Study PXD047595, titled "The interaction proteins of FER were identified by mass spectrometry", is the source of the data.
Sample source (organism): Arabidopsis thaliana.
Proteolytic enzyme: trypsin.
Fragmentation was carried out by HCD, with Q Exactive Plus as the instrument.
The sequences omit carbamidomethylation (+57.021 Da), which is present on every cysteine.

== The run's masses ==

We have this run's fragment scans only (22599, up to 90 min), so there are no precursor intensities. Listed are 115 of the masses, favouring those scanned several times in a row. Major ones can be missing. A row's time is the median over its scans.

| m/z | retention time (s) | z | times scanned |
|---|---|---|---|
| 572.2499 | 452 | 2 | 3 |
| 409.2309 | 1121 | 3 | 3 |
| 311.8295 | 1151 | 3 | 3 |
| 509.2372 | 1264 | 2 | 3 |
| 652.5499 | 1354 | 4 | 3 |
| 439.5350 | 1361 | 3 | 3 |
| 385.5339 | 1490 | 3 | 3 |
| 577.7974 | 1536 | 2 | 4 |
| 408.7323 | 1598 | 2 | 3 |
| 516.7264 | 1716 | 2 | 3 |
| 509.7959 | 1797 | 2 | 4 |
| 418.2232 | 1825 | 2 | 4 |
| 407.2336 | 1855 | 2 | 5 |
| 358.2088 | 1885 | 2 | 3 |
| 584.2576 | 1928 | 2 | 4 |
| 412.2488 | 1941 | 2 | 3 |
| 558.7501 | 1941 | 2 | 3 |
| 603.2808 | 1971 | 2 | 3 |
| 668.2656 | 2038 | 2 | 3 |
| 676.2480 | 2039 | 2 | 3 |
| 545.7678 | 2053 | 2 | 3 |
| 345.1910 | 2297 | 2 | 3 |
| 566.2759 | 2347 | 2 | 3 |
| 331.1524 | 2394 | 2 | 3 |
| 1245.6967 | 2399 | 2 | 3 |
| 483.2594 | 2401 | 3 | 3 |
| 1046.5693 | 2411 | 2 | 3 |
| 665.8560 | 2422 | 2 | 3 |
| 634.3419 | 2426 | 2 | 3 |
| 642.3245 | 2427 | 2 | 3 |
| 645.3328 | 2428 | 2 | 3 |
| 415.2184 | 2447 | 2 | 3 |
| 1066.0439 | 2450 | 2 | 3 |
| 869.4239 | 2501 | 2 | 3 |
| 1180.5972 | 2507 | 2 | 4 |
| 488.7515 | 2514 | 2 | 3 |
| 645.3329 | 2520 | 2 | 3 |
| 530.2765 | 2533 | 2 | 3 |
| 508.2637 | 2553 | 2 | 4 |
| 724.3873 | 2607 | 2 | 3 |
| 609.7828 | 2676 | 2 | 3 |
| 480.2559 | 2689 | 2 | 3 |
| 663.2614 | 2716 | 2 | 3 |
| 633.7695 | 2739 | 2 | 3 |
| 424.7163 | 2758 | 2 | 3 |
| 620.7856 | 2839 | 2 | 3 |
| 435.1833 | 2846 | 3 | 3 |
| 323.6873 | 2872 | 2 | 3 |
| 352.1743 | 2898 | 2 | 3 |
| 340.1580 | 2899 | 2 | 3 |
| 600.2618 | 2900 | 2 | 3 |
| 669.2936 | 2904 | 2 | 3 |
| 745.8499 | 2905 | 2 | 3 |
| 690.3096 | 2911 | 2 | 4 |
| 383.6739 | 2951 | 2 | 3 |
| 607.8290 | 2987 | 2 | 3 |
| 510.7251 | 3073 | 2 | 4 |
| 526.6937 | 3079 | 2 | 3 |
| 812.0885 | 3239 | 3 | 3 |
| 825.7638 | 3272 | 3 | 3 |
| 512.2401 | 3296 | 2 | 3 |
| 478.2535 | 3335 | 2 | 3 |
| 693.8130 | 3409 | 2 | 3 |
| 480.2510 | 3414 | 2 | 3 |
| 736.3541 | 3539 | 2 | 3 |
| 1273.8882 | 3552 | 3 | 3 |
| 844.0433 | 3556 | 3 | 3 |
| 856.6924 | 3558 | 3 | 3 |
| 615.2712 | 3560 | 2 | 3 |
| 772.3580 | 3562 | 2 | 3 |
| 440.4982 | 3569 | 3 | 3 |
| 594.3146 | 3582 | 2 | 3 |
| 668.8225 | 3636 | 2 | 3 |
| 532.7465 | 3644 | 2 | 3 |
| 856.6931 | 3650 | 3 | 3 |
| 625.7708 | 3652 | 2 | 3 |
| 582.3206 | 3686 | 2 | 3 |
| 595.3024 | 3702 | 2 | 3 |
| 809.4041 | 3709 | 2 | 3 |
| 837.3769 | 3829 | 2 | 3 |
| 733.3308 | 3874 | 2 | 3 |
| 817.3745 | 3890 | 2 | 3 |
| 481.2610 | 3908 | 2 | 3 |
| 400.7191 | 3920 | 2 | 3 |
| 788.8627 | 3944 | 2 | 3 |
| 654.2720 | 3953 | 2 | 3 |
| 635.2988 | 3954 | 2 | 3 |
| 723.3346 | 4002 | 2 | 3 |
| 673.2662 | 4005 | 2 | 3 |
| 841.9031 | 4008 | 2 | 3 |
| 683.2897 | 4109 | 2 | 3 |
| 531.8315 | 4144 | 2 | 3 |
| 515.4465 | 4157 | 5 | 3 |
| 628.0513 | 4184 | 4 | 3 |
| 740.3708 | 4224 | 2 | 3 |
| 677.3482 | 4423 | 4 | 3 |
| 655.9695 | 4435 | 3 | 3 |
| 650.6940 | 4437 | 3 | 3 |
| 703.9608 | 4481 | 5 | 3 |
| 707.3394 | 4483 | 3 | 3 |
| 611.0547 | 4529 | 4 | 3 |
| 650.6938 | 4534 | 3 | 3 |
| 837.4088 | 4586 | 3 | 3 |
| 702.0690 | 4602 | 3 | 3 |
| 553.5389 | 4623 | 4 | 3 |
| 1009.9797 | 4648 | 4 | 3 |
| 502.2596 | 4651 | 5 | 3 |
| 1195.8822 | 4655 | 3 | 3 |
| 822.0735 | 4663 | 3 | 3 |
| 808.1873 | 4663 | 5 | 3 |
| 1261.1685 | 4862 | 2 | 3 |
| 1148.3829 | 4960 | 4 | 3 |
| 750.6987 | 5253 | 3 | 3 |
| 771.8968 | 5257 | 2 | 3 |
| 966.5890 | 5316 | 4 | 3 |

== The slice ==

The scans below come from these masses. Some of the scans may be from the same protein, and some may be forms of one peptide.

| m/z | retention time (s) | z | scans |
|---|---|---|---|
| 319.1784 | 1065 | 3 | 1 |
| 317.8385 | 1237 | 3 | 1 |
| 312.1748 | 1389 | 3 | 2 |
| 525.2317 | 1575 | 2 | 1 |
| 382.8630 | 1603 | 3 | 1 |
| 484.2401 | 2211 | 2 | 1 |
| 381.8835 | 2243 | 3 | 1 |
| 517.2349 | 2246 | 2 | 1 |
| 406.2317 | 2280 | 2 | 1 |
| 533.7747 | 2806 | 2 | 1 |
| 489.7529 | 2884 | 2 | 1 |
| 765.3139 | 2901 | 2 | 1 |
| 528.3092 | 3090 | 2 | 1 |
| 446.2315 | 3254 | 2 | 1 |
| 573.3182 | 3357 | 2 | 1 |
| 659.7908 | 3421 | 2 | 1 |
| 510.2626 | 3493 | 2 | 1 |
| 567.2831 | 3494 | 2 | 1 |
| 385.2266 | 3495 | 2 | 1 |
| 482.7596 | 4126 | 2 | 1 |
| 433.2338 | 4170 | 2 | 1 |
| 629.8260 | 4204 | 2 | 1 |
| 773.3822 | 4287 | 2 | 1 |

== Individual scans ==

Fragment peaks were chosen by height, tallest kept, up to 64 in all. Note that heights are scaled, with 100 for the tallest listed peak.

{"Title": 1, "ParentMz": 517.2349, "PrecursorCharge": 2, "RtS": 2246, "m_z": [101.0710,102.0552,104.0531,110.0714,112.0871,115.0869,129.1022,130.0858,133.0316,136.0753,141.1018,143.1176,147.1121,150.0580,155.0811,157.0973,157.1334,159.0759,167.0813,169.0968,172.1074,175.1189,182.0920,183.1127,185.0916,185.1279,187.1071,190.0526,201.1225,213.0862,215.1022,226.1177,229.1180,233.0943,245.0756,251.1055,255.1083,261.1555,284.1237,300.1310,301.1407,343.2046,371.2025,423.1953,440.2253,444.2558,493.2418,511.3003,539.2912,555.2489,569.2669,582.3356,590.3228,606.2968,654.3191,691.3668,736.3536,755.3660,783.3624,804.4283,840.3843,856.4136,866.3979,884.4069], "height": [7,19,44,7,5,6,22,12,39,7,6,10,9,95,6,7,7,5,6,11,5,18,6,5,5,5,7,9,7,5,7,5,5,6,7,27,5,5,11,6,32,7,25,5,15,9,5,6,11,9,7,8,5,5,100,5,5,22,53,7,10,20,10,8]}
Annotation: 150.0580 (y1 +M) | 251.1055 (y2 +T) | 215.1022 (b2 +VD) | 371.2025 (b3 +R) | 539.2912 (b5 +PA) | 654.3191 (b6 +D) | 783.3624 (b7 +E) | 884.4069 (b8 +T) | 233.0943 (y2-H2O) | 226.1177 (b4-NH3++) | 866.3979 (b8-H2O) | 187.1071 (a2) | 343.2046 (a3) | 511.3003 (a5) | 755.3660 (a7) | 856.4136 (a8) | 141.1018 (int(PA-CO)) | 169.0968 (int(PA)) | 245.0756 (int(DE)) | 284.1237 (int(PAD)) | 440.2253 (int(DRPA)) | 102.0552 (immonium E) | 104.0531 (immonium M) | 112.0871 (immonium R-NH3)
Proposed sequence: VDRPADETM (secure)
From: Small ribosomal subunit protein eS1y (RPS3AB, Q42262)

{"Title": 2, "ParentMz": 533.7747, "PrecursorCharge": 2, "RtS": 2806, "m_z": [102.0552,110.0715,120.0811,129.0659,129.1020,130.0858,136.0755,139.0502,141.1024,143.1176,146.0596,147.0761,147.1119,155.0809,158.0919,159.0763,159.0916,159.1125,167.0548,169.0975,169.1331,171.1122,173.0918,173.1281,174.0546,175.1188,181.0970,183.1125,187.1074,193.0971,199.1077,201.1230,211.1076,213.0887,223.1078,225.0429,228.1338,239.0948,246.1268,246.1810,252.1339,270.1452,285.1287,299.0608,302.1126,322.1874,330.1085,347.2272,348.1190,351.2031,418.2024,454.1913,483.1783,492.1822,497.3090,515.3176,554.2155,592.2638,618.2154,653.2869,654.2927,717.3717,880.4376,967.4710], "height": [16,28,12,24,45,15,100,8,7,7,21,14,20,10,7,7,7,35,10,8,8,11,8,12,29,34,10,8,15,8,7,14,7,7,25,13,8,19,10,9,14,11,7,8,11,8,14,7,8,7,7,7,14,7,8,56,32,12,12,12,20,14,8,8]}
Annotation: 147.1119 (y1 +K) | 246.1810 (y2 +V) | 347.2272 (y3 +T) | 515.3176 (y5 +PA) | 717.3717 (y7 +SD) | 880.4376 (y8 +Y) | 967.4710 (y9 +S) | 187.1074 (b2 +VS) | 129.1020 (y1-H2O) | 130.0858 (y1-NH3) | 497.3090 (y5-H2O) | 169.0975 (b2-H2O) | 159.1125 (a2) | 252.1339 (int(PAT-H2O)) | 270.1452 (int(PAT)) | 136.0755 (immonium Y)
Proposed sequence: VSYSDPATVK (secure)
From: Photosystem II CP47 reaction center protein (psbB, P56777)

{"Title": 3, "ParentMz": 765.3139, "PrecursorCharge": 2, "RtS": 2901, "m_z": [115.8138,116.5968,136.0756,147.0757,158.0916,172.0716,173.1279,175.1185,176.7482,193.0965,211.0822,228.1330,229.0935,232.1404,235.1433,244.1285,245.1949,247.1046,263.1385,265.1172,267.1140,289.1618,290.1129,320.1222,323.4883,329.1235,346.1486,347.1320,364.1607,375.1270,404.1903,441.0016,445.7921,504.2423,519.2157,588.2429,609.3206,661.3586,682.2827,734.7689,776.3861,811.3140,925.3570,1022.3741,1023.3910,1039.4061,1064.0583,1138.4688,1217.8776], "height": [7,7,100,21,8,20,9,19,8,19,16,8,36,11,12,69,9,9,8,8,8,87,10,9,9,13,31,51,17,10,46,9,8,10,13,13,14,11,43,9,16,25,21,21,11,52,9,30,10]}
Annotation: 175.1185 (y1 +R) | 232.1404 (y2 +G) | 289.1618 (y3 +G) | 404.1903 (y4 +D) | 519.2157 (y5 +D) | 682.2827 (y6 +Y) | 811.3140 (y7 +E) | 925.3570 (y8 +N) | 1039.4061 (y9 +N) | 1138.4688 (y10 +V) | 172.0716 (b2 +GN) | 229.0935 (b3 +G) | 158.0916 (y1-NH3) | 1022.3741 (y9-NH3) | 211.0822 (b3-H2O) | 375.1270 (b4-NH3) | 588.2429 (b6-NH3) | 235.1433 (int(YV-CO)) | 263.1385 (int(YV)) | 136.0756 (immonium Y)
Proposed sequence: GNGYVNNEYDDGGR (secure)
From: hypothetical protein (AT9943_LOCUS1748, A0A7G2DUN1)

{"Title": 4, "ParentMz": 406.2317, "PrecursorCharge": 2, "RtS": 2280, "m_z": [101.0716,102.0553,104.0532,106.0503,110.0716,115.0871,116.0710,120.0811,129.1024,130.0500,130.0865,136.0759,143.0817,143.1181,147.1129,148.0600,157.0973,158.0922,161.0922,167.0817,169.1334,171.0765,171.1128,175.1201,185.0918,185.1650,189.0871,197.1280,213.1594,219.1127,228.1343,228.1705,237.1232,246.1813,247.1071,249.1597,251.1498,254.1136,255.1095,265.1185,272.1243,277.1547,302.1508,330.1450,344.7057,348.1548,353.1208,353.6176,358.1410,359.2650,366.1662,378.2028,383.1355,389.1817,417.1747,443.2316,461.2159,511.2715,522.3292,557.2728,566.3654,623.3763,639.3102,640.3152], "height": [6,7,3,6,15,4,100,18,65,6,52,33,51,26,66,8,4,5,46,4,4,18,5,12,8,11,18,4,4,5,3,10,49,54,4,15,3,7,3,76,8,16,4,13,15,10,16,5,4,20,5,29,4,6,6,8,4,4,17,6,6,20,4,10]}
Annotation: 147.1129 (y1 +K) | 246.1813 (y2 +V) | 359.2650 (y3 +I) | 522.3292 (y4 +Y) | 623.3763 (y5 +T) | 189.0871 (b2 +ST) | 129.1024 (y1-H2O) | 130.0865 (y1-NH3) | 228.1705 (y2-H2O) | 171.0765 (b2-H2O) | 272.1243 (b3-H2O) | 161.0922 (a2) | 348.1548 (int(TTY-H2O)) | 366.1662 (int(TTY)) | 378.2028 (int(TYI)) | 136.0759 (immonium Y)
Proposed sequence: STTYIVK (secure)
From: Eukaryotic aspartyl protease family protein (MOJ9.20, F4K5B9)

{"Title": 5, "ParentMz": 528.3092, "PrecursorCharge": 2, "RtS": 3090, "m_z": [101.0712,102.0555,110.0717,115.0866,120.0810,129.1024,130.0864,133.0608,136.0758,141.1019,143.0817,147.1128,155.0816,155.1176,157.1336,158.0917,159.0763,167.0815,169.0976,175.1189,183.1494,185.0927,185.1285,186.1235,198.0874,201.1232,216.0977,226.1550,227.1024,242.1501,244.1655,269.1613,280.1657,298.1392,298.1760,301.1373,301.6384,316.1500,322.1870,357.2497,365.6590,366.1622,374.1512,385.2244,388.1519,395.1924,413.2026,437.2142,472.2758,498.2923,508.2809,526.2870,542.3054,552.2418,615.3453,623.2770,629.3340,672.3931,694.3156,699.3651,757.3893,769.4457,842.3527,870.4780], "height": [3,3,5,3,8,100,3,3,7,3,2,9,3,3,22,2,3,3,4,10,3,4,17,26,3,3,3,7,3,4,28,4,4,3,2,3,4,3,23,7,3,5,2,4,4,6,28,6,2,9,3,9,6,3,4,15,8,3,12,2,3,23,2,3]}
Annotation: 147.1128 (y1 +K) | 244.1655 (y2 +P) | 357.2497 (y3 +L) | 472.2758 (y4 +D) | 672.3931 (y6 +SL) | 769.4457 (y7 +P) | 385.2244 (y7++) | 159.0763 (b2 +TG) | 699.3651 (b7) | 129.1024 (y1-H2O) | 130.0864 (y1-NH3) | 226.1550 (y2-H2O) | 269.1613 (b3-H2O)
Proposed sequence: TGKPSLDLPK (secure)
From: Photosystem II CP47 reaction center protein (psbB, P56777)

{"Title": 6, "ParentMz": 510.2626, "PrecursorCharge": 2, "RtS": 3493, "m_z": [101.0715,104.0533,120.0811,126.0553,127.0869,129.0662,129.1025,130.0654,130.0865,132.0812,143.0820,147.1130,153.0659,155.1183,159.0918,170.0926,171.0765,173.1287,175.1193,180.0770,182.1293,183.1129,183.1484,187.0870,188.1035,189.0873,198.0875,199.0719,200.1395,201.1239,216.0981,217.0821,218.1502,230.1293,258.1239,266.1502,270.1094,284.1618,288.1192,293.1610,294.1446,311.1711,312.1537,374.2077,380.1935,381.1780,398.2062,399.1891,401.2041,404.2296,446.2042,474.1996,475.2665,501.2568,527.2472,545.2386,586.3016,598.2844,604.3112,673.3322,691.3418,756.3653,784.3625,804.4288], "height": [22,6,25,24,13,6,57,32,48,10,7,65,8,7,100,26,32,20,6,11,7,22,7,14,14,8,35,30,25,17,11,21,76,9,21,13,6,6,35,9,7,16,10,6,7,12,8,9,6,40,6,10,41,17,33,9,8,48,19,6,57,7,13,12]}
Annotation: 147.1130 (y1 +K) | 218.1502 (y2 +A) | 404.2296 (y3 +W) | 475.2665 (y4 +A) | 604.3112 (y5 +E) | 691.3418 (y6 +S) | 804.4288 (y7 +L) | 216.0981 (b2 +QS) | 129.1025 (y1-H2O) | 130.0865 (y1-NH3) | 200.1395 (y2-H2O) | 201.1239 (y2-NH3) | 586.3016 (y5-H2O) | 294.1446 (y5-NH3++) | 673.3322 (y6-H2O) | 198.0875 (b2-H2O) | 199.0719 (b2-NH3) | 311.1711 (b3-H2O) | 312.1537 (b3-NH3) | 398.2062 (b4-H2O) | 399.1891 (b4-NH3) | 527.2472 (b5-H2O) | 598.2844 (b6-H2O) | 784.3625 (b7-H2O) | 101.0715 (a1) | 188.1035 (a2) | 501.2568 (prec-H2O++) | 189.0873 (int(SE-CO)) | 217.0821 (int(SE)) | 230.1293 (int(AW-CO)) | 258.1239 (int(AW)) | 270.1094 (int(SEA-H2O)) | 288.1192 (int(SEA)) | 401.2041 (int(LSEA)) | 474.1996 (int(SEAW)) | 159.0918 (immonium W)
Proposed sequence: QSLSEAWAK (secure)
From: Photosystem II CP47 reaction center protein (psbB, P56777)

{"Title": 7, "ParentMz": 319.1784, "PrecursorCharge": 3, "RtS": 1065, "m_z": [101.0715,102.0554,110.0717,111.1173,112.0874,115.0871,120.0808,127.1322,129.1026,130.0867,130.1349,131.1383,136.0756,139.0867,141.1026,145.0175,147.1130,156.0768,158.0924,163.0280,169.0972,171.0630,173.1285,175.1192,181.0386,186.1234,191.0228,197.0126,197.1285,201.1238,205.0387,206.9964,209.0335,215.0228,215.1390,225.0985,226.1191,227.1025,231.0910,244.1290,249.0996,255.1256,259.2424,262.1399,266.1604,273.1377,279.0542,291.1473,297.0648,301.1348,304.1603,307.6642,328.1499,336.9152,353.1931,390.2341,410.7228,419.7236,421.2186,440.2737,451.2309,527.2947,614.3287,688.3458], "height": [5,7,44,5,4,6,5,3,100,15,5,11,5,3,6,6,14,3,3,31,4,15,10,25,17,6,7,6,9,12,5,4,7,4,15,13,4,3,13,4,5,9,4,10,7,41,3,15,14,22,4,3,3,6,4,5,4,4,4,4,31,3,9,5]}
Annotation: 147.1130 (y1 +K) | 262.1399 (y2 +D) | 390.2341 (y3 +K) | 527.2947 (y4 +H) | 614.3287 (y5 +S) | 307.6642 (y5++) | 129.1026 (y1-H2O) | 130.0867 (y1-NH3) | 244.1290 (y2-H2O) | 419.7236 (y7-H2O++) | 201.1238 (a2) | 102.0554 (immonium E) | 110.0717 (immonium H)
Proposed sequence: VELSHKDK (secure)
From: Serine/arginine-rich splicing factor RSZ21 (RSZ21, O81127)

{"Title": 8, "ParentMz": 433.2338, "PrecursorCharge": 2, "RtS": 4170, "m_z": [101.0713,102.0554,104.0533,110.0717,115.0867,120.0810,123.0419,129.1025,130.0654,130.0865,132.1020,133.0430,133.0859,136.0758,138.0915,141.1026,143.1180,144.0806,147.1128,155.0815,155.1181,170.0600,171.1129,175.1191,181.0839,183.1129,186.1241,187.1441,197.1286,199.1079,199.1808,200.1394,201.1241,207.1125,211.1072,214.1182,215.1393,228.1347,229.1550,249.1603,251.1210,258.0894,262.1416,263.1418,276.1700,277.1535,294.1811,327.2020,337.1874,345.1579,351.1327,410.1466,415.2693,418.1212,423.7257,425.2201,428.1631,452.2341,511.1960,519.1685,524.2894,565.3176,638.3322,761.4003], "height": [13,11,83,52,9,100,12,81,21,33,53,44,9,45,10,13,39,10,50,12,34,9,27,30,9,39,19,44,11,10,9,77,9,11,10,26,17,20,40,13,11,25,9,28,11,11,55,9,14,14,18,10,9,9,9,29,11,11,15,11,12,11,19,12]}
Annotation: 147.1128 (y1 +K) | 294.1811 (y2 +F) | 425.2201 (y3 +M) | 524.2894 (y4 +V) | 638.3322 (y5 +N) | 228.1347 (b2 +NL) | 129.1025 (y1-H2O) | 130.0865 (y1-NH3) | 276.1700 (y2-H2O) | 277.1535 (y2-NH3) | 211.1072 (b2-NH3) | 200.1394 (a2) | 327.2020 (int(LNV)) | 345.1579 (int(NVM)) | 104.0533 (immonium M) | 120.0810 (immonium F)
Proposed sequence: NLNVMFK (probable)
From: Large ribosomal subunit protein uL4y (RPL4D, P49691)

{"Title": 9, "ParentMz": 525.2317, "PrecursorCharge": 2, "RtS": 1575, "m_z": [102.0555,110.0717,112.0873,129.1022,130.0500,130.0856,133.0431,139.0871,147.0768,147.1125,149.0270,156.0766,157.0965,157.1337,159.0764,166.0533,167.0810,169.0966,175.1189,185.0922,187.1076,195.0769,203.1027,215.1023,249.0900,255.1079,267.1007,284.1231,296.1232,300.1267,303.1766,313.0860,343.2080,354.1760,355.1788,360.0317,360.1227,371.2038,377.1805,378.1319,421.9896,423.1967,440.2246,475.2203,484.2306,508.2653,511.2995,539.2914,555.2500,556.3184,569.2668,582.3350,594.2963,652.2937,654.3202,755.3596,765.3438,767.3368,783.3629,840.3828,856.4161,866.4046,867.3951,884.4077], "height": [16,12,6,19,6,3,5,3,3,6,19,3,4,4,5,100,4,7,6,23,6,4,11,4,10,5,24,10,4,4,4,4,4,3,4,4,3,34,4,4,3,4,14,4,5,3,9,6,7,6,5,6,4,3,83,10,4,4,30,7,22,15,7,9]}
Compared with scan 1, the neutral mass is about 15.99 Da heavier. Recurring here: scan 1's b2, b3, b5, b6, b7 and b8. Moved by the same mass: that scan's y1 to 166.0533, y2 to 267.1007.
Annotation: 166.0533 (y1 +M(+15.99)) | 267.1007 (y2 +T) | 215.1023 (b2 +VD) | 371.2038 (b3 +R) | 539.2914 (b5 +PA) | 654.3202 (b6 +D) | 783.3629 (b7 +E) | 884.4077 (b8 +T) | 203.1027 (y2-CH4SO) | 249.0900 (y2-H2O) | 378.1319 (y3-H2O) | 354.1760 (b3-NH3) | 866.4046 (b8-H2O) | 187.1076 (a2) | 343.2080 (a3) | 511.2995 (a5) | 856.4161 (a8) | 169.0966 (int(PA)) | 284.1231 (int(PAD)) | 440.2246 (int(DRPA)) | 102.0555 (immonium E) | 112.0873 (immonium R-NH3)
Proposed sequence: VDRPADETM(+15.99) (secure)
From: Small ribosomal subunit protein eS1y (RPS3AB, Q42262)

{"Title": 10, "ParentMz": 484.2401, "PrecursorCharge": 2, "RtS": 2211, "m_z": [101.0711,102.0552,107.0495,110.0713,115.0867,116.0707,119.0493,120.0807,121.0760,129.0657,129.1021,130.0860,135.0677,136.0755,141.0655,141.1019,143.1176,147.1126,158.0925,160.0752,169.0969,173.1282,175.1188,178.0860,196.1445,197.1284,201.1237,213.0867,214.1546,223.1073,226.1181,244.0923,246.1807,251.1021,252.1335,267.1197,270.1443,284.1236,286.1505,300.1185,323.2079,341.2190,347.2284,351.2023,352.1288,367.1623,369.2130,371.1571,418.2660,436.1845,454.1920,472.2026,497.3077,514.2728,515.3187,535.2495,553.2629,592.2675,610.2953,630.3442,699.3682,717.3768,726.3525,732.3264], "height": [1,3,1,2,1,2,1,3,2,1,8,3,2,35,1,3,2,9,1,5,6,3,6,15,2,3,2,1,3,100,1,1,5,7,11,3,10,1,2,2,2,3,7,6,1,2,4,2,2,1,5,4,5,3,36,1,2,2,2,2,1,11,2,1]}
Compared with scan 2, the neutral mass is about 99.07 Da lighter. Shared peaks include that scan's y1, y2, y3, y5 and y7.
Annotation: 147.1126 (y1 +K) | 246.1807 (y2 +V) | 347.2284 (y3 +T) | 418.2660 (y4 +A) | 515.3187 (y5 +P) | 630.3442 (y6 +D) | 717.3768 (y7 +S) | 251.1021 (b2 +SY) | 129.1021 (y1-H2O) | 130.0860 (y1-NH3) | 201.1237 (y4-NH3++) | 497.3077 (y5-H2O) | 699.3682 (y7-H2O) | 223.1073 (a2) | 141.1019 (int(PA-CO)) | 169.0969 (int(PA)) | 213.0867 (int(DP)) | 252.1335 (int(PAT-H2O)) | 270.1443 (int(PAT)) | 284.1236 (int(DPA)) | 300.1185 (int(SDP)) | 369.2130 (int(PATV)) | 371.1571 (int(SDPA)) | 136.0755 (immonium Y)
Proposed sequence: SYSDPATVK (secure)
From: Photosystem II CP47 reaction center protein (psbB, P56777)

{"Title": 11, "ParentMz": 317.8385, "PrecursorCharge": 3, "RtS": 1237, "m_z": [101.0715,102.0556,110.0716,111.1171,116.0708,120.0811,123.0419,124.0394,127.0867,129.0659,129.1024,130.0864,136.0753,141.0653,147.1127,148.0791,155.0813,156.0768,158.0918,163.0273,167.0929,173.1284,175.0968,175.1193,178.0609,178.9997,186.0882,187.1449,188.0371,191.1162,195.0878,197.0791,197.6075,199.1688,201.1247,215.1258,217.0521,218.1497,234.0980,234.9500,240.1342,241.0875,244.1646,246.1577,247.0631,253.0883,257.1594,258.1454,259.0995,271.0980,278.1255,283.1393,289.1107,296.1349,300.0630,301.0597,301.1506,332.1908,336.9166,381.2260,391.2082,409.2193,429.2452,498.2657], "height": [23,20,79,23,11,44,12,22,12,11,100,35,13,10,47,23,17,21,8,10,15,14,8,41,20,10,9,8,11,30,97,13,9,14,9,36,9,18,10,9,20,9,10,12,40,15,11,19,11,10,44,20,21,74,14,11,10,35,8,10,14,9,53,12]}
Annotation: 147.1127 (y1 +K) | 332.1908 (y3 +GQ) | 429.2452 (y4 +P) | 215.1258 (y4++) | 195.0878 (b2 +GH) | 296.1349 (b3 +T) | 409.2193 (b4 +L) | 129.1024 (y1-H2O) | 130.0864 (y1-NH3) | 257.1594 (y2-H2O) | 258.1454 (y2-NH3) | 278.1255 (b3-H2O) | 391.2082 (b4-H2O) | 167.0929 (a2) | 381.2260 (a4) | 283.1393 (int(PGQ)) | 101.0715 (immonium Q) | 110.0716 (immonium H)
Proposed sequence: GHTLNPGQK (secure)
From: Probable NADH dehydrogenase [ubiquinone] 1 alpha subcomplex subunit 12 (At3g03100, Q9M9M9)

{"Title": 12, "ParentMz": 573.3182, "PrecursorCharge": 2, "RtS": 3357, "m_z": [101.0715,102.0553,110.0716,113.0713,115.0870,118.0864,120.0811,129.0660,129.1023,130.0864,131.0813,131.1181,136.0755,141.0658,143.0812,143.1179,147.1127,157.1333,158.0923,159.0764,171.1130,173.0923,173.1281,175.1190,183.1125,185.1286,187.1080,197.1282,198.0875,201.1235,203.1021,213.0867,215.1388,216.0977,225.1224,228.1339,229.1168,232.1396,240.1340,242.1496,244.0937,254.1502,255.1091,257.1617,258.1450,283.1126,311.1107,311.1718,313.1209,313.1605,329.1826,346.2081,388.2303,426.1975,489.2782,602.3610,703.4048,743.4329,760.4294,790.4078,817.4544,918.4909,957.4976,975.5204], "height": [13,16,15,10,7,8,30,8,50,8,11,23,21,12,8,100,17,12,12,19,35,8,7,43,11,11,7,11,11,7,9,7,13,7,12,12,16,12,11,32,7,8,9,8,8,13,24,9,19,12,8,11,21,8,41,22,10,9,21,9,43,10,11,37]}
Annotation: 175.1190 (y1 +R) | 232.1396 (y2 +G) | 388.2303 (y4 +GV) | 489.2782 (y5 +T) | 602.3610 (y6 +I) | 703.4048 (y7 +T) | 760.4294 (y8 +G) | 817.4544 (y9 +G) | 918.4909 (y10 +T) | 975.5204 (y11 +G) | 171.1130 (b2 +GI) | 228.1339 (b3 +G) | 329.1826 (b4 +T) | 158.0923 (y1-NH3) | 957.4976 (y11-H2O) | 311.1718 (b4-H2O) | 143.1179 (a2) | 131.0813 (int(GT-CO)) | 141.0658 (int(GT-H2O)) | 159.0764 (int(GT)) | 197.1282 (int(TI-H2O)) | 198.0875 (int(GTG-H2O)) | 215.1388 (int(TI)) | 216.0977 (int(GTG)) | 240.1340 (int(TGV-H2O)) | 258.1450 (int(TGV))
Proposed sequence: GIGTGGTITGVGR (secure)
From: Cysteine synthase, chloroplastic/chromoplastic (OASB, P47999) (or a close relative)

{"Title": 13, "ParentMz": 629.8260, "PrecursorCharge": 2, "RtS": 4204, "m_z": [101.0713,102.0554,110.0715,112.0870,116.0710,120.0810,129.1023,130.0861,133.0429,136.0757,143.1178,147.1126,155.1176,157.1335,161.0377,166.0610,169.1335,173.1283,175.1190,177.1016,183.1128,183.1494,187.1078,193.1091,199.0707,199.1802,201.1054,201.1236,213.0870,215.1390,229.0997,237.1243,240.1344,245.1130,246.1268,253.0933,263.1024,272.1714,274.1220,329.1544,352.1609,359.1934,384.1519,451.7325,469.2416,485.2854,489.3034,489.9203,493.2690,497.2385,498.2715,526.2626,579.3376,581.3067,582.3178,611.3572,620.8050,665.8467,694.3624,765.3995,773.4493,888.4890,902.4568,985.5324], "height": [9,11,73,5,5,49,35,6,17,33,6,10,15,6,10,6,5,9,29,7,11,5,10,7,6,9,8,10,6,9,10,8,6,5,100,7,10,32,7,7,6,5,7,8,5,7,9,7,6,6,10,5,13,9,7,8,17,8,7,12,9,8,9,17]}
Annotation: 147.1126 (y1 +K) | 489.3034 (y4 +LQT) | 773.4493 (y7 +GNL) | 985.5324 (y9 +PD) | 493.2690 (y9++) | 274.1220 (b2 +CL) | 129.1023 (y1-H2O) | 130.0861 (y1-NH3) | 359.1934 (y3-NH3) | 133.0429 (a1) | 246.1268 (a2) | 384.1519 (int(PDGN)) | 497.2385 (int(PDGNL)) | 101.0713 (immonium Q)
Proposed sequence: CLPDGNLLQTK (secure)
From: Probable NADH dehydrogenase [ubiquinone] 1 alpha subcomplex subunit 12 (At3g03100, Q9M9M9)

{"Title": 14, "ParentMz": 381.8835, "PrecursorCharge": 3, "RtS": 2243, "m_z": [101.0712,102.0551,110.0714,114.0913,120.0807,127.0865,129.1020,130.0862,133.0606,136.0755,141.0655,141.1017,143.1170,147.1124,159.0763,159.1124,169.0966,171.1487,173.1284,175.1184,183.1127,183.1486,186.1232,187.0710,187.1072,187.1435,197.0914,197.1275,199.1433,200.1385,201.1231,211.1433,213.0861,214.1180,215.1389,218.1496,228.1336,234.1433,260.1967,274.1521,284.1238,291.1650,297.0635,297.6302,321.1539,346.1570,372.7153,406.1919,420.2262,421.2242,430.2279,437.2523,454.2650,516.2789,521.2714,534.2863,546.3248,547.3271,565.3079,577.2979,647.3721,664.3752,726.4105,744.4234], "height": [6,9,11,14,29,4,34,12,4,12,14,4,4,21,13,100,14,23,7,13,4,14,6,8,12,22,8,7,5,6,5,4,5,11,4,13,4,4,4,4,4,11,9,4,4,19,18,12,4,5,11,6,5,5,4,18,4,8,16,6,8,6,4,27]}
Annotation: 147.1124 (y1 +K) | 234.1433 (y2 +S) | 291.1650 (y3 +G) | 406.1919 (y4 +D) | 534.2863 (y5 +K) | 647.3721 (y6 +I) | 744.4234 (y7 +P) | 372.7153 (y7++) | 187.1072 (b2 +SV) | 129.1020 (y1-H2O) | 130.0862 (y1-NH3) | 516.2789 (y5-H2O) | 726.4105 (y7-H2O) | 421.2242 (y8-NH3++) | 169.0966 (b2-H2O) | 159.1124 (a2) | 454.2650 (int(PIKD))
Proposed sequence: SVVNPIKDGSK (secure)
From: Large ribosomal subunit protein uL4y (RPL4D, P49691)

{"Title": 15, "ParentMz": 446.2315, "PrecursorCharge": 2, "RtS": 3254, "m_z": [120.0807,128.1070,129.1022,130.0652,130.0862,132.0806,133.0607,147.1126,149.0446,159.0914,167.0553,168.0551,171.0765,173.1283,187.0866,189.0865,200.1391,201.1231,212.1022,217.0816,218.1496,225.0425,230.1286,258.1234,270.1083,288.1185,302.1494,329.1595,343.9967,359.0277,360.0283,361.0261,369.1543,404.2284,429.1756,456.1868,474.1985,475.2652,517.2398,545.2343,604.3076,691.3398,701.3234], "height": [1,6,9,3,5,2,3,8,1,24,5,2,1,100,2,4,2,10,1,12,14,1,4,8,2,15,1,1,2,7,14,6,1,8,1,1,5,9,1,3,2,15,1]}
Against scan 6, this peptide measures about 128.06 Da lighter. The peaks in common include that scan's y1, y2, y3, y4, y5 and y6.
Annotation: 147.1126 (y1 +K) | 218.1496 (y2 +A) | 404.2284 (y3 +W) | 475.2652 (y4 +A) | 604.3076 (y5 +E) | 691.3398 (y6 +S) | 201.1231 (b2 +SL) | 129.1022 (y1-H2O) | 130.0862 (y1-NH3) | 200.1391 (y2-H2O) | 173.1283 (a2) | 189.0865 (int(SE-CO)) | 217.0816 (int(SE)) | 230.1286 (int(AW-CO)) | 258.1234 (int(AW)) | 270.1083 (int(SEA-H2O)) | 288.1185 (int(SEA)) | 329.1595 (int(AWA)) | 474.1985 (int(SEAW)) | 159.0914 (immonium W)
Proposed sequence: SLSEAWAK (secure)
From: Photosystem II CP47 reaction center protein (psbB, P56777)

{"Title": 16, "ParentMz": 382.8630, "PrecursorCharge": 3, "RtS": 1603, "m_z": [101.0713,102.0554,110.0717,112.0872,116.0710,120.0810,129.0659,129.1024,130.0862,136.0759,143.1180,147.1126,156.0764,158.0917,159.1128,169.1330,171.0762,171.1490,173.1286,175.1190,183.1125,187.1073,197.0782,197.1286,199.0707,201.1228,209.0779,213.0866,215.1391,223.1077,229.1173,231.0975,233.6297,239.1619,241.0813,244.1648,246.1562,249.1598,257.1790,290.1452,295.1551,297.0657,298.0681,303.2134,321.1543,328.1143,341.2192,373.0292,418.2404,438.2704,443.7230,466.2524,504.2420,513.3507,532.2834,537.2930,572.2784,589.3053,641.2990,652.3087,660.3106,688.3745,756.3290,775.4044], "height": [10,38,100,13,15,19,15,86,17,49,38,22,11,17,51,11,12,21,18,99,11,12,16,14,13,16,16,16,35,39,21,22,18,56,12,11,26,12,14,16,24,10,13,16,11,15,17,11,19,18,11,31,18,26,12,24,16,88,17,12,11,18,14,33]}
Annotation: 175.1190 (y1 +R) | 290.1452 (y2 +D) | 418.2404 (y3 +K) | 532.2834 (y4 +N) | 589.3053 (y5 +G) | 295.1551 (y5++) | 688.3745 (y6 +V) | 775.4044 (y7 +S) | 158.0917 (y1-NH3) | 572.2784 (y5-NH3) | 443.7230 (y8-H2O++) | 215.1391 (a2) | 102.0554 (immonium E) | 112.0872 (immonium R-NH3)
Proposed sequence: LEESVGNKDR (secure)
From: Cell cycle control crn (Crooked neck) protein-like (Q8GTX9)

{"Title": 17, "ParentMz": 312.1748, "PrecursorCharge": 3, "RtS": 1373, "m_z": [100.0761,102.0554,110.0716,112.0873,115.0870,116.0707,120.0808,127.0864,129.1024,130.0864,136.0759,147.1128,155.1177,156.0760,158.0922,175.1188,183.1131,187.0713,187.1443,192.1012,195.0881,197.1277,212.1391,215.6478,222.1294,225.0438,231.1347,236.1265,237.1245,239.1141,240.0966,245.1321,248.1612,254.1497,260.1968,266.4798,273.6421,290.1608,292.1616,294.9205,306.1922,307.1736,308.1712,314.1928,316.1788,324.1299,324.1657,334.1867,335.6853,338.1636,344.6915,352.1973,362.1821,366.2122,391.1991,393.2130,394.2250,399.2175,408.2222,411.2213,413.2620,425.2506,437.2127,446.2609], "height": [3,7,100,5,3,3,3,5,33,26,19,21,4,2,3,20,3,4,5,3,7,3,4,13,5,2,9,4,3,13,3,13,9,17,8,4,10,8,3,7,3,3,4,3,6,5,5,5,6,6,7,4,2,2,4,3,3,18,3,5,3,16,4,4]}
Annotation: 147.1128 (y1 +K) | 260.1968 (y2 +I) | 446.2609 (y4 +GE) | 292.1616 (y5++ +H) | 239.1141 (b2 +HT) | 352.1973 (b3 +I) | 245.1321 (b4++ +H) | 273.6421 (b5++ +G) | 338.1636 (b6++ +E) | 129.1024 (y1-H2O) | 130.0864 (y1-NH3) | 334.1867 (b3-H2O) | 236.1265 (b4-H2O++) | 308.1712 (int(IHG)) | 324.1299 (int(HGE)) | 437.2127 (int(IHGE)) | 102.0554 (immonium E) | 110.0716 (immonium H)
Proposed sequence: HTIHGEIK (secure)
From: Large ribosomal subunit protein bL33c (rpl33, P56796)

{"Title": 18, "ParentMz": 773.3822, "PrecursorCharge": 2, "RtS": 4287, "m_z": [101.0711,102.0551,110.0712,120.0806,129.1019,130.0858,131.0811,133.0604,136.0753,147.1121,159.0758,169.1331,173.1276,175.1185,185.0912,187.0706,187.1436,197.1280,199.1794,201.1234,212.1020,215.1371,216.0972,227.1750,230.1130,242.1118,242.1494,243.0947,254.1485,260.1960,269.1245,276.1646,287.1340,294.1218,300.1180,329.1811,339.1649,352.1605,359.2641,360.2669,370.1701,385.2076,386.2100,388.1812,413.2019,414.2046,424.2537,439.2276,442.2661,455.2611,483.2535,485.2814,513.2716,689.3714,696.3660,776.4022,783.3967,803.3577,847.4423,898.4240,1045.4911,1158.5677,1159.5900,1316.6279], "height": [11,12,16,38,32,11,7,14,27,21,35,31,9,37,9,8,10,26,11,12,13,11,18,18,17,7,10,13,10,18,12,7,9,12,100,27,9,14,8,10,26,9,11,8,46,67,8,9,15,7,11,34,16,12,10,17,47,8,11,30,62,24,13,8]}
Annotation: 175.1185 (y1 +R) | 276.1646 (y2 +T) | 439.2276 (y3 +Y) | 696.3660 (y6 +GTV) | 783.3967 (y7 +S) | 898.4240 (y8 +D) | 1045.4911 (y9 +F) | 1158.5677 (y10 +I) | 159.0758 (b2 +TG) | 230.1130 (b3 +A) | 287.1340 (b4 +G) | 388.1812 (b5 +T) | 212.1020 (b3-H2O) | 269.1245 (b4-H2O) | 370.1701 (b5-H2O) | 483.2535 (b6-H2O) | 131.0811 (a2) | 120.0806 (immonium F) | 136.0753 (immonium Y)
Proposed sequence: TGAGTIFDSGTVYTR (secure)
From: Eukaryotic aspartyl protease family protein (MOJ9.20, F4K5B9)

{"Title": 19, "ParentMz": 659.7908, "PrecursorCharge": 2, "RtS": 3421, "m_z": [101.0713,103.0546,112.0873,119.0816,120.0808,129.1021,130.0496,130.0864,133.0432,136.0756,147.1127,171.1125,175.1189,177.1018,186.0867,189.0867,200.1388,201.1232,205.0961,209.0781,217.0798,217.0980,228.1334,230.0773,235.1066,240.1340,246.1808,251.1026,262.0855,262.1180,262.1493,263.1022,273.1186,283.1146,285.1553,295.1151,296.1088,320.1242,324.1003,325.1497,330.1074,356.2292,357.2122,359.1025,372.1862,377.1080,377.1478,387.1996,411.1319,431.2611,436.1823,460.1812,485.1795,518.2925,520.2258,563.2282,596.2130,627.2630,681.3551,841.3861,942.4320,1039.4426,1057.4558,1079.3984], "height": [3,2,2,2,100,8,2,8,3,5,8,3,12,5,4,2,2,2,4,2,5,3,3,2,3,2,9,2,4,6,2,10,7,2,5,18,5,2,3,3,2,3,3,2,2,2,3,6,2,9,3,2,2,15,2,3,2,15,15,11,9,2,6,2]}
Annotation: 147.1127 (y1 +K) | 246.1808 (y2 +V) | 431.2611 (y4 +GQ) | 518.2925 (y5 +S) | 681.3551 (y6 +Y) | 841.3861 (y7 +C) | 942.4320 (y8 +T) | 1057.4558 (y9 +D) | 262.1180 (b3 +GGF) | 377.1478 (b4 +D) | 129.1021 (y1-H2O) | 130.0864 (y1-NH3) | 356.2292 (y3-H2O) | 357.2122 (y3-NH3) | 1039.4426 (y9-H2O) | 520.2258 (y9-H2O++) | 460.1812 (b5-H2O) | 177.1018 (int(GF-CO)) | 186.0867 (int(GQ)) | 189.0867 (int(DT-CO)) | 200.1388 (int(QV-CO)) | 205.0961 (int(GF)) | 217.0798 (int(DT)) | 228.1334 (int(QV)) | 235.1066 (int(FD-CO)) | 251.1026 (int(YS)) | 262.0855 (int(TC)) | 263.1022 (int(FD)) | 273.1186 (int(SGQ)) | 285.1553 (int(GQV)) | 320.1242 (int(GFD)) | 324.1003 (int(CY)) | 372.1862 (int(SGQV)) | 411.1319 (int(CYS)) | 436.1823 (int(YSGQ)) | 101.0713 (immonium Q) | 120.0808 (immonium F) | 133.0432 (immonium C(cam)) | 136.0756 (immonium Y)
Proposed sequence: GGFDTCYSGQVK (secure)
From: Eukaryotic aspartyl protease family protein (MOJ9.20, F4K5B9)

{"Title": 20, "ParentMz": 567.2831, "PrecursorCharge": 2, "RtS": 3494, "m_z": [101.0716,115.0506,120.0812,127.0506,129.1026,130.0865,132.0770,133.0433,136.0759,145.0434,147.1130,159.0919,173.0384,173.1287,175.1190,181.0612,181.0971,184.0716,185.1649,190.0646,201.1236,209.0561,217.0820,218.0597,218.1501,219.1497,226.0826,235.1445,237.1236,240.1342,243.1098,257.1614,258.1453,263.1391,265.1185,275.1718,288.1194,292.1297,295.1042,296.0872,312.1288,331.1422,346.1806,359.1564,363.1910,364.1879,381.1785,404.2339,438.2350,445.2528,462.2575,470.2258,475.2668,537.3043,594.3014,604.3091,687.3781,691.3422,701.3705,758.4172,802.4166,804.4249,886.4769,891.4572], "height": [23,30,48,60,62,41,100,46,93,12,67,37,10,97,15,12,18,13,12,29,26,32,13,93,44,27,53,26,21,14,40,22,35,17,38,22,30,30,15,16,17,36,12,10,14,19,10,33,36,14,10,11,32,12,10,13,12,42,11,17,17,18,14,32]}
Relative to scan 6, the neutral mass is about 114.04 Da heavier. Recurring here: that scan's y1, y2, y3, y4, y5, y6 and y7.
Annotation: 147.1130 (y1 +K) | 218.1501 (y2 +A) | 404.2339 (y3 +W) | 475.2668 (y4 +A) | 604.3091 (y5 +E) | 691.3422 (y6 +S) | 804.4249 (y7 +L) | 891.4572 (y8 +S) | 243.1098 (b2 +NQ) | 129.1026 (y1-H2O) | 130.0865 (y1-NH3) | 201.1236 (y2-NH3) | 226.0826 (b2-NH3) | 312.1288 (b3-H2O) | 288.1194 (int(SEA)) | 101.0716 (immonium Q) | 159.0919 (immonium W)
Proposed sequence: NQSLSEAWAK (secure)
From: Photosystem II CP47 reaction center protein (psbB, P56777)

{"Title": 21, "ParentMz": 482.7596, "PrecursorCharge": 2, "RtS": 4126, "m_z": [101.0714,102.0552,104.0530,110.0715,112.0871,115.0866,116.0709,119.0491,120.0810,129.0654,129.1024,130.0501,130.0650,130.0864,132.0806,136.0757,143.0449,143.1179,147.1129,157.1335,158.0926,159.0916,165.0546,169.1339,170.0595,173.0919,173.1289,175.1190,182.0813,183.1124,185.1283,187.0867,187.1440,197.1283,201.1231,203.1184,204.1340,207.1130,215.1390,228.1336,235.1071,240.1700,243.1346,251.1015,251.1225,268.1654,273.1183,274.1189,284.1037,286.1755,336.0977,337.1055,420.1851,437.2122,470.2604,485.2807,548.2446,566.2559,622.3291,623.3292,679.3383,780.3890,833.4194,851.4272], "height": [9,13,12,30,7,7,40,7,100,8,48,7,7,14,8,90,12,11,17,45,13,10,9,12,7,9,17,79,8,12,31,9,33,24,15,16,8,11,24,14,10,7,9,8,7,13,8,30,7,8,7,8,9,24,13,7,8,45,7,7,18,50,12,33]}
Annotation: 175.1190 (y1 +R) | 437.2122 (y3 +FD) | 566.2559 (y4 +E) | 679.3383 (y5 +L) | 780.3890 (y6 +T) | 851.4272 (y7 +A) | 185.1283 (b2 +IA) | 286.1755 (b3 +T) | 158.0926 (y1-NH3) | 273.1183 (y2-NH3) | 420.1851 (y3-NH3) | 548.2446 (y4-H2O) | 833.4194 (y7-H2O) | 268.1654 (b3-H2O) | 157.1335 (a2) | 173.0919 (int(AT)) | 187.1440 (int(TL-CO)) | 197.1283 (int(TL-H2O)) | 215.1390 (int(TL)) | 243.1346 (int(LE)) | 102.0552 (immonium E) | 112.0871 (immonium R-NH3) | 120.0810 (immonium F)
Proposed sequence: IATLEFDR (secure)
From: Calcium-transporting ATPase 4, endoplasmic reticulum-type (ECA4, Q9XES1) (or a close relative)

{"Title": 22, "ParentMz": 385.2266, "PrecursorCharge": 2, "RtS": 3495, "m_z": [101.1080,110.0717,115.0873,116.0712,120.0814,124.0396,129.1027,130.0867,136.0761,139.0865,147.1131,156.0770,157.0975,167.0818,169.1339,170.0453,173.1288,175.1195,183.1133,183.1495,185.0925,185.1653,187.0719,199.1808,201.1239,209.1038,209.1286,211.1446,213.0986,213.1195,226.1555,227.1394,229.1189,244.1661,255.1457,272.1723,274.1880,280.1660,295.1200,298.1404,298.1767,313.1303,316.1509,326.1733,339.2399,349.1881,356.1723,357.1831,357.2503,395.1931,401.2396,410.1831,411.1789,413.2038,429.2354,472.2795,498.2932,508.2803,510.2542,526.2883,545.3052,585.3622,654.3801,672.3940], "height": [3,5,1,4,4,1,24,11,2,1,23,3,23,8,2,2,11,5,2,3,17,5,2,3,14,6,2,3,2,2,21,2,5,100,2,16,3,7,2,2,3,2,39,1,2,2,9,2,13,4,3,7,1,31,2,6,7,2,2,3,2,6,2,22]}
Relative to scan 5, the neutral mass is about 286.17 Da lighter. Recurring here: scan 5's y1, y2, y3, y4 and y6. Moved by the same mass: scan 5's b7 to 413.2038 (b4 here).
Annotation: 147.1131 (y1 +K) | 244.1661 (y2 +P) | 357.2503 (y3 +L) | 472.2795 (y4 +D) | 585.3622 (y5 +L) | 672.3940 (y6 +S) | 185.0925 (b2 +PS) | 298.1767 (b3 +L) | 413.2038 (b4 +D) | 526.2883 (b5 +L) | 129.1027 (y1-H2O) | 130.0867 (y1-NH3) | 226.1555 (y2-H2O) | 227.1394 (y2-NH3) | 339.2399 (y3-H2O) | 654.3801 (y6-H2O) | 167.0818 (b2-H2O) | 280.1660 (b3-H2O) | 395.1931 (b4-H2O) | 508.2803 (b5-H2O) | 157.0975 (a2) | 498.2932 (a5) | 173.1288 (int(SL-CO)) | 183.1133 (int(SL-H2O)) | 183.1495 (int(LP-CO)) | 201.1239 (int(SL)) | 211.1446 (int(LP)) | 229.1189 (int(LD)) | 298.1404 (int(SLD-H2O)) | 316.1509 (int(SLD)) | 326.1733 (int(DLP)) | 429.2354 (int(SLDL)) | 101.1080 (immonium K)
Proposed sequence: PSLDLPK (secure)
From: Photosystem II CP47 reaction center protein (psbB, P56777)

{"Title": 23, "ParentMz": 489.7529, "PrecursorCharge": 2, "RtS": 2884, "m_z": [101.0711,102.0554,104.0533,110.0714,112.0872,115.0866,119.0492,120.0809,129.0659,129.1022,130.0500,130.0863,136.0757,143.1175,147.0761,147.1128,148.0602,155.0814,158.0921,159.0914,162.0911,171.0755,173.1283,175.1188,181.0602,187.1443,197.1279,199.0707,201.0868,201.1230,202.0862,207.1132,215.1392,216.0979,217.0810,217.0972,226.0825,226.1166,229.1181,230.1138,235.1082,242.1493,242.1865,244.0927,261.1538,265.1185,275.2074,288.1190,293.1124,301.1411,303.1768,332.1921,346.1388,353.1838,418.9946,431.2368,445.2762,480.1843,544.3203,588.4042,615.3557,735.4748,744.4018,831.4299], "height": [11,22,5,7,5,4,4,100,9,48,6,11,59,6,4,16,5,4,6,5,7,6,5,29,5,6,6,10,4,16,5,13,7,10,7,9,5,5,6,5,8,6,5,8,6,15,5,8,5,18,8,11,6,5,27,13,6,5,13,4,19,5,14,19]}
Annotation: 175.1188 (y1 +R) | 303.1768 (y3 +AG) | 431.2368 (y4 +Q) | 544.3203 (y5 +L) | 615.3557 (y6 +A) | 744.4018 (y7 +E) | 831.4299 (y8 +S) | 235.1082 (b2 +FS) | 158.0921 (y1-NH3) | 217.0972 (b2-H2O) | 346.1388 (b3-H2O) | 207.1132 (a2) | 288.1190 (int(SEA)) | 101.0711 (immonium Q) | 102.0554 (immonium E) | 112.0872 (immonium R-NH3) | 120.0809 (immonium F)
Proposed sequence: FSEALQAGR (secure)
From: Bifunctional aspartokinase/homoserine dehydrogenase 2, chloroplastic (AKHSDH2, O81852)

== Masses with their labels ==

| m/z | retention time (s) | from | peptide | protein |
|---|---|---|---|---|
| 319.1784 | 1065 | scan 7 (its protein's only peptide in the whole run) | VELSHKDK | RSZ21 (rests on one peptide) |
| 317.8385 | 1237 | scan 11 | GHTLNPGQK | At3g03100 |
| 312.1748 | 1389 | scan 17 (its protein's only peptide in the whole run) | HTIHGEIK | rpl33 (rests on one peptide) |
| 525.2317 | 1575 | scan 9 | VDRPADETM(+15.99) | RPS3AB |
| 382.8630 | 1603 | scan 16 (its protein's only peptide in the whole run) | LEESVGNKDR | Cell cycle control crn (Crooked neck) protein-like (Q8GTX9) (rests on one peptide) |
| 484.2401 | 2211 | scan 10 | SYSDPATVK | psbB |
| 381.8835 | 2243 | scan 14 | SVVNPIKDGSK | RPL4D |
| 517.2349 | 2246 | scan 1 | VDRPADETM | RPS3AB |
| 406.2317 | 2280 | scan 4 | STTYIVK | MOJ9.20 |
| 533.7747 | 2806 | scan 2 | VSYSDPATVK | psbB |
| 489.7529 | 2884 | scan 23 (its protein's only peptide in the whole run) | FSEALQAGR | AKHSDH2 (rests on one peptide) |
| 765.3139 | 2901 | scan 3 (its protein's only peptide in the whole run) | GNGYVNNEYDDGGR | hypothetical protein (A0A7G2DUN1) (rests on one peptide) |
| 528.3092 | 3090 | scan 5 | TGKPSLDLPK | psbB |
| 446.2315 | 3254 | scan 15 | SLSEAWAK | psbB |
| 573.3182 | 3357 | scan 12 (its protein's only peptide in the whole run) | GIGTGGTITGVGR | OASB (or a close relative) (rests on one peptide) |
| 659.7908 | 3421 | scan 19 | GGFDTCYSGQVK | MOJ9.20 |
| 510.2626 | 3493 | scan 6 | QSLSEAWAK | psbB |
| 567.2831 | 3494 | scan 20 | NQSLSEAWAK | psbB |
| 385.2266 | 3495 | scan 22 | PSLDLPK | psbB |
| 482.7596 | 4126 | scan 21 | IATLEFDR | ECA4 (or a close relative) |
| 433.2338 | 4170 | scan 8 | NLNVMFK | RPL4D |
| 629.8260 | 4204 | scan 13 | CLPDGNLLQTK | At3g03100 |
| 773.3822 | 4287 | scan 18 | TGAGTIFDSGTVYTR | MOJ9.20 |

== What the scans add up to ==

- Scans 2, 5, 6, 10, 15, 20 and 22: 7 peptides of Photosystem II CP47 reaction center protein (psbB, P56777). These scans cover residues 128-137, 295-304 and 409-418 of its 508 residues.
- Scans 4, 18 and 19: 3 peptides of Eukaryotic aspartyl protease family protein (MOJ9.20, F4K5B9). These scans cover residues 112-118, 327-341 and 369-380 of its 455 residues.
- Scans 8 and 14: 2 peptides of Large ribosomal subunit protein uL4y (RPL4D, P49691). These scans cover residues 307-317 and 328-334 of its 407 residues.
- Scans 11 and 13: 2 peptides of Probable NADH dehydrogenase [ubiquinone] 1 alpha subcomplex subunit 12 (At3g03100, Q9M9M9). These scans cover residues 33-43 and 137-145 of its 159 residues.